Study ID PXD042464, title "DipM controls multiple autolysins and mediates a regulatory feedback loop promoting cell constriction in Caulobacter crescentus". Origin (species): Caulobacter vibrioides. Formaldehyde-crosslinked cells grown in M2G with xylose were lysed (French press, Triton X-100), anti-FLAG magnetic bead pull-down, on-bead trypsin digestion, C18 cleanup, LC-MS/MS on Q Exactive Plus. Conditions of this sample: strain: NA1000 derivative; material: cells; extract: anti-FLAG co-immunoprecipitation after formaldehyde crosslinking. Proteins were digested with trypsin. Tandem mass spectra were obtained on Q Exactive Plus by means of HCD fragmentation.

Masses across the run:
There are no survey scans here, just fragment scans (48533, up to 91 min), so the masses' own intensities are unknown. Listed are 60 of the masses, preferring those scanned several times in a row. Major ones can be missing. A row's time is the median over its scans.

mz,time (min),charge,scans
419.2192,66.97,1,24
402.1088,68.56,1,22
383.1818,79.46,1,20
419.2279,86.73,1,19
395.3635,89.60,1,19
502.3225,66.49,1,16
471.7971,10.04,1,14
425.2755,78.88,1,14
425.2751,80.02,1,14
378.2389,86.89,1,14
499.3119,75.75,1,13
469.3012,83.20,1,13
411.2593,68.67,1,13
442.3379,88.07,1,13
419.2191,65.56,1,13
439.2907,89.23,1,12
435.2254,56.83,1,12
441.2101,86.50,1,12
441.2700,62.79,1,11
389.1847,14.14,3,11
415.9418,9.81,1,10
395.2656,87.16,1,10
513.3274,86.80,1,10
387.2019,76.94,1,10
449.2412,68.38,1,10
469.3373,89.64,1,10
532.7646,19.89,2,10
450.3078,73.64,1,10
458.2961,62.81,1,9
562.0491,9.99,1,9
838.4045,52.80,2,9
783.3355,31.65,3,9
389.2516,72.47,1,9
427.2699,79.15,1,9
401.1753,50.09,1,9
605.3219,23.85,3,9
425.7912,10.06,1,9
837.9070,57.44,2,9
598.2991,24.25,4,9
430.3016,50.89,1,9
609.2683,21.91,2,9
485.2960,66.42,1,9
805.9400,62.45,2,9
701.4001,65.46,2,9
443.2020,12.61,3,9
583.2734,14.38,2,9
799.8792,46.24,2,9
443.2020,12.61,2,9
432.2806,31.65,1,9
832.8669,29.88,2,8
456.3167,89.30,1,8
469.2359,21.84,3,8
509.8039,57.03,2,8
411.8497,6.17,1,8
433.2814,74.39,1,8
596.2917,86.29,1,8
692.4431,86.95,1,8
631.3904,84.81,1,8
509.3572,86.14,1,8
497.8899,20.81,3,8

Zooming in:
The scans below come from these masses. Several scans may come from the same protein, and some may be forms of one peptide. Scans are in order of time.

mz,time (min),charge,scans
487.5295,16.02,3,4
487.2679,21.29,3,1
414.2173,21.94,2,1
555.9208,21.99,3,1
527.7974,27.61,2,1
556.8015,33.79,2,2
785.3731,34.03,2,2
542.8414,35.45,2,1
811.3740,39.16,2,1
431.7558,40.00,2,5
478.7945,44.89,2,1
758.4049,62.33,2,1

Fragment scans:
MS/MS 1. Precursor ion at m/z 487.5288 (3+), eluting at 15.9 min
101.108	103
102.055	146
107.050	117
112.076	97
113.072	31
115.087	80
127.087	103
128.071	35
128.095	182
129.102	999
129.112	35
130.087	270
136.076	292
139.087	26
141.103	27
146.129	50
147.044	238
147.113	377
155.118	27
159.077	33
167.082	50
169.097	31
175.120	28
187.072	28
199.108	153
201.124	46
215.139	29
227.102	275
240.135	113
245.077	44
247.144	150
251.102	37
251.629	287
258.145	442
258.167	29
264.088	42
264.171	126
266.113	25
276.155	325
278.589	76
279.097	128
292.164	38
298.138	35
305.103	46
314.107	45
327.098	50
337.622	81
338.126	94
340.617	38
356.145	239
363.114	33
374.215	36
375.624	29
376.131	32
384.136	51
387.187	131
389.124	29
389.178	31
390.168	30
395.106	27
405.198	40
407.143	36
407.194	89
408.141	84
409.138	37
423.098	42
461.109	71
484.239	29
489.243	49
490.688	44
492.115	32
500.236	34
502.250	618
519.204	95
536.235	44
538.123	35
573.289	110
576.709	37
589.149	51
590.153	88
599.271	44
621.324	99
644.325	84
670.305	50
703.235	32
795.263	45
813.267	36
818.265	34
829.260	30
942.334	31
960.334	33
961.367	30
Marked peaks: nothing assigned
Potential peptides: no peptide assigned

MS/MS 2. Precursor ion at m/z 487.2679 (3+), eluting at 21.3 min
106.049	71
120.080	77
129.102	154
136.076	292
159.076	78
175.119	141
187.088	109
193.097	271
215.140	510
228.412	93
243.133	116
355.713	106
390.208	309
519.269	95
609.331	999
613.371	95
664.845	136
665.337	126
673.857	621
Marked peaks: 159.076 int. AS, 175.119 y1+, 215.140 a2+, 243.133 b2+, 390.208 y4+, 609.331 y12++, 613.371 b5+, 664.845 y13-H2O++, 665.337 y13-NH3++, 673.857 y13++
Potential peptides:
  LETIRGEASLGGTR [0.90]

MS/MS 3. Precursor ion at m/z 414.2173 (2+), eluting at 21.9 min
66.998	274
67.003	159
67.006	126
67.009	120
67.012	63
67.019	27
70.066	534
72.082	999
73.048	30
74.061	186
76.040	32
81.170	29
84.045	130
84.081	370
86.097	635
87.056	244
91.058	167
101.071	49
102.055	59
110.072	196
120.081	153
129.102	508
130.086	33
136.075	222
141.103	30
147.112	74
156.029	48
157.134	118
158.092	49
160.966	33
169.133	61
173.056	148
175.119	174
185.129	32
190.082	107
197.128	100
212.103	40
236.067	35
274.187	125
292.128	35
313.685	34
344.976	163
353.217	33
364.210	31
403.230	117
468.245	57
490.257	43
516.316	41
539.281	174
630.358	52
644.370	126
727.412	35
Marked peaks: 72.082 imm. V, 76.040 y1+, 84.045 a1+, 84.081 imm. K-NH3, 86.097 imm. L/I, 87.056 imm. N, 101.071 imm. Q, 173.056 y2-NH3+, 190.082 y2+, 197.128 a2+, 353.217 b3+, 468.245 b4+, 539.281 b5+
Potential peptides:
  [Gln->pyro-Glu]-QLKDAVNG [0.99]

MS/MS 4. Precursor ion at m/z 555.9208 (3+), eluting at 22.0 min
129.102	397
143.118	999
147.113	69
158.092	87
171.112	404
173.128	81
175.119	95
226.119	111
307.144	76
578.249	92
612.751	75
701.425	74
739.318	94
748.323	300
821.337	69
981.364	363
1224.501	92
Marked peaks: 143.118 a2+, 158.092 y1-NH3+, 171.112 b2+, 175.119 y1+, 578.249 y4+, 612.751 y9++, 739.318 y12-H2O++, 748.323 y12++, 821.337 y6+, 981.364 y7+, 1224.501 y9+
Potential peptides:
  AVASLDKC[Carbamidomethyl]ENGWC[Carbamidomethyl]R [0.90]

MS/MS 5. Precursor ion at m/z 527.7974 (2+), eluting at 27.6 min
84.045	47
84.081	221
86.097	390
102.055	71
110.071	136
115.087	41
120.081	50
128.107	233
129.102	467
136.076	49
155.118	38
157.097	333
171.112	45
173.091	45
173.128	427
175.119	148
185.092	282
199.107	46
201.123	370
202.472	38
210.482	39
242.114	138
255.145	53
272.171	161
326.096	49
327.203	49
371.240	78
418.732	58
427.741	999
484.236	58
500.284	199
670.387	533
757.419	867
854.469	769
Marked peaks: 84.045 imm. E-H2O, 86.097 imm. L/I, 102.055 imm. E, 157.097 int. PS-CO, 171.112 int. GL, 173.128 a2+, 175.119 y1+, 185.092 int. PS, 199.107 int. TP, 201.123 b2+, 242.114 int. PSG, 255.145 y2-NH3+, 272.171 y2+, 371.240 y3+, 418.732 y8-H2O++, 427.741 y8++, 484.236 int. PSGLE, 500.284 y4+, 670.387 y6+, 757.419 y7+, 854.469 y8+
Potential peptides:
  VTPSGLEVPR [0.99]

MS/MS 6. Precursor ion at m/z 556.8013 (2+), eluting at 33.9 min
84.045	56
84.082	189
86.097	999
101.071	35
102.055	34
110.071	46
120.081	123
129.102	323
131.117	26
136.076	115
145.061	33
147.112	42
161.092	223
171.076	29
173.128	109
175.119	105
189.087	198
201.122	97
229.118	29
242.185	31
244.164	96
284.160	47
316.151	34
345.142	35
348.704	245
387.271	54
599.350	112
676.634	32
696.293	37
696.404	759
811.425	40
Marked peaks: 86.097 imm. L/I, 161.092 a2+, 171.076 b2-H2O+, 173.128 int. SI-CO, 175.119 y1+, 189.087 b2+, 201.122 int. SI, 229.118 int. ID, 284.160 b3-H2O+, 316.151 int. SID, 348.704 y6++, 387.271 y3+, 599.350 y5+, 696.404 y6+, 811.425 y7+
Potential peptides:
  TSIDPPDVIR [0.99]

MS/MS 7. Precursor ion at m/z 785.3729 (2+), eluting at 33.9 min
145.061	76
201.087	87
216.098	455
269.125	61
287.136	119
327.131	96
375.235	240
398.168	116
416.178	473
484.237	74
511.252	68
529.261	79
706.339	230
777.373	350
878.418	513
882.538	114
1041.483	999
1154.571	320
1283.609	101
Marked peaks: 145.061 b2+, 201.087 int. AE, 216.098 b3+, 269.125 b4-H2O+, 287.136 b4+, 375.235 y3+, 398.168 b5-H2O+, 416.178 b5+, 511.252 b6-H2O+, 529.261 b6+, 706.339 y6+, 777.373 y7+, 878.418 y8+, 1041.483 y9+, 1154.571 y10+, 1283.609 y11+
Potential peptides:
  SGAAEIYTASEDLSR [0.99]

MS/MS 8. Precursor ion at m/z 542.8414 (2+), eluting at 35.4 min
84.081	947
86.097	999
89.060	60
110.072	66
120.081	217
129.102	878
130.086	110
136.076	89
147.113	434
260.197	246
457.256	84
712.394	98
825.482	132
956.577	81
Marked peaks: 84.081 imm. K-NH3, 86.097 imm. L/I, 129.102 y1-H2O+, 130.086 y1-NH3+, 147.113 y1+, 260.197 y2+, 712.394 b8+, 825.482 b9+, 956.577 y10+
Potential peptides:
  KGGGEIVALLK [0.90]

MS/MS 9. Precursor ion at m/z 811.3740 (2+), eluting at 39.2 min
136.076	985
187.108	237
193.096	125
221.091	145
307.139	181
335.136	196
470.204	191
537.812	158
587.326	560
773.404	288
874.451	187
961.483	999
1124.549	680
Marked peaks: 136.076 imm. Y, 193.096 a2+, 221.091 b2+, 307.139 a4+, 335.136 b4+, 587.326 y6+, 773.404 y7+, 874.451 y8+, 961.483 y9+, 1124.549 y10+
Potential peptides:
  YGGGYYSTWGGQLGR [0.99]

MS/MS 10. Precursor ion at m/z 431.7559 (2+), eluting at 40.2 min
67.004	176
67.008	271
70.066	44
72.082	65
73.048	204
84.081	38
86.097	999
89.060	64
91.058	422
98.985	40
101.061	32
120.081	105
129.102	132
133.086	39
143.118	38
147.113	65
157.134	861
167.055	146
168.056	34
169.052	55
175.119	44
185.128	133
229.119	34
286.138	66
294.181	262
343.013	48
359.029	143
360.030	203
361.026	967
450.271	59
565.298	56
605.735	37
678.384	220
Marked peaks: 72.082 imm. V, 84.081 imm. K-NH3, 86.097 imm. L/I, 120.081 imm. F, 129.102 y1-H2O+, 147.113 y1+, 157.134 a2+, 185.128 b2+, 229.119 int. ID, 286.138 int. IDG, 294.181 y2+, 450.271 y4+, 565.298 y5+, 678.384 y6+
Potential peptides:
  AIIDGVFK [0.99]

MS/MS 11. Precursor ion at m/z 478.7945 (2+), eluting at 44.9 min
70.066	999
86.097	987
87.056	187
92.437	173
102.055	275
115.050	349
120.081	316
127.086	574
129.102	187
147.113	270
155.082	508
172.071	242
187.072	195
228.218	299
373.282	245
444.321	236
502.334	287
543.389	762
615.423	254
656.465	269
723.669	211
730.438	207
Marked peaks: 86.097 imm. L/I, 87.056 a2+, 102.055 imm. E, 115.050 b2+, 129.102 y1-H2O+, 147.113 y1+, 172.071 b3+, 187.072 int. GE, 373.282 y3+, 444.321 y4+, 543.389 y5+, 656.465 y6+
Potential peptides:
  GGGEIVALLK [0.99]

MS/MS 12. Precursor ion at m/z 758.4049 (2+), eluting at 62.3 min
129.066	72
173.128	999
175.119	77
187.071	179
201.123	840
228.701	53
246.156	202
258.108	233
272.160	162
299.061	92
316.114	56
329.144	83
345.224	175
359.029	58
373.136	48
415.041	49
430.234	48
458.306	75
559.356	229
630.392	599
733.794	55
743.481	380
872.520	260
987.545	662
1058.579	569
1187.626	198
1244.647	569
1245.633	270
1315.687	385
Marked peaks: 129.066 int. AG, 173.128 a2+, 175.119 y1+, 187.071 int. GE, 201.123 b2+, 246.156 y2+, 258.108 int. AGE, 272.160 b3+, 316.114 int. EAD, 329.144 int. AGEA, 345.224 y3+, 373.136 int. GEAD, 458.306 y4+, 559.356 y5+, 630.392 y6+, 743.481 y7+, 872.520 y8+, 987.545 y9+, 1058.579 y10+, 1187.626 y11+, 1244.647 y12+, 1315.687 y13+
Potential peptides:
  SLAGEADELATLVAR [0.99]

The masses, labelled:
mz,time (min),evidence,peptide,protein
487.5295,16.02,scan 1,unassigned,-
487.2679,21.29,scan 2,LETIRGEASLGGTR,DctA-YdbH superfamily protein (A0A0H3CCS4)
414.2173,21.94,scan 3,[Gln->pyro-Glu]-QLKDAVNG,DNA-binding protein HU (A0A0H3CAE3)
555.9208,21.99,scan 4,AVASLDKC[Carbamidomethyl]ENGWC[Carbamidomethyl]R,dipI
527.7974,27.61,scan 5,VTPSGLEVPR,dipI
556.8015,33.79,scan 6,TSIDPPDVIR,Conserved hypothetical membrane protein (A0A0H3CAP1)
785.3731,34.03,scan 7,SGAAEIYTASEDLSR,Methyl-accepting chemotaxis protein (A0A0H3CEE6)
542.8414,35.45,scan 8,KGGGEIVALLK,mdh
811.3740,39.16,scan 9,YGGGYYSTWGGQLGR,Conserved hypothetical membrane protein (A0A0H3CAP1)
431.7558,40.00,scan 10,AIIDGVFK,DNA-binding protein HU (A0A0H3CAE3)
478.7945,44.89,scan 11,GGGEIVALLK,mdh
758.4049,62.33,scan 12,SLAGEADELATLVAR,Methyl-accepting chemotaxis protein (A0A0H3CEE6)

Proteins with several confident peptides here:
- Scans 3 and 10: 2 peptides of DNA-binding protein HU (CCNA_02416, A0A0H3CAE3). These scans cover residues 24-31 and 85-92 of its 92 residues.
- Scans 4 and 5: 2 peptides of Cell division protein DipI (dipI, A0A0H3CDB6). These scans cover residues 39-48 and 141-154 of its 181 residues.
- Scans 6 and 9: 2 peptides of Conserved hypothetical membrane protein (CCNA_02451, A0A0H3CAP1). These scans cover residues 142-156 and 168-177 of its 214 residues.
- Scans 7 and 12: 2 peptides of Methyl-accepting chemotaxis protein (CCNA_03247, A0A0H3CEE6). These scans cover residues 352-366 and 573-587 of its 613 residues.
- Scans 8 and 11: 2 peptides of Malate dehydrogenase (mdh, B8GVT2). These scans cover residues 217-227 of its 320 residues.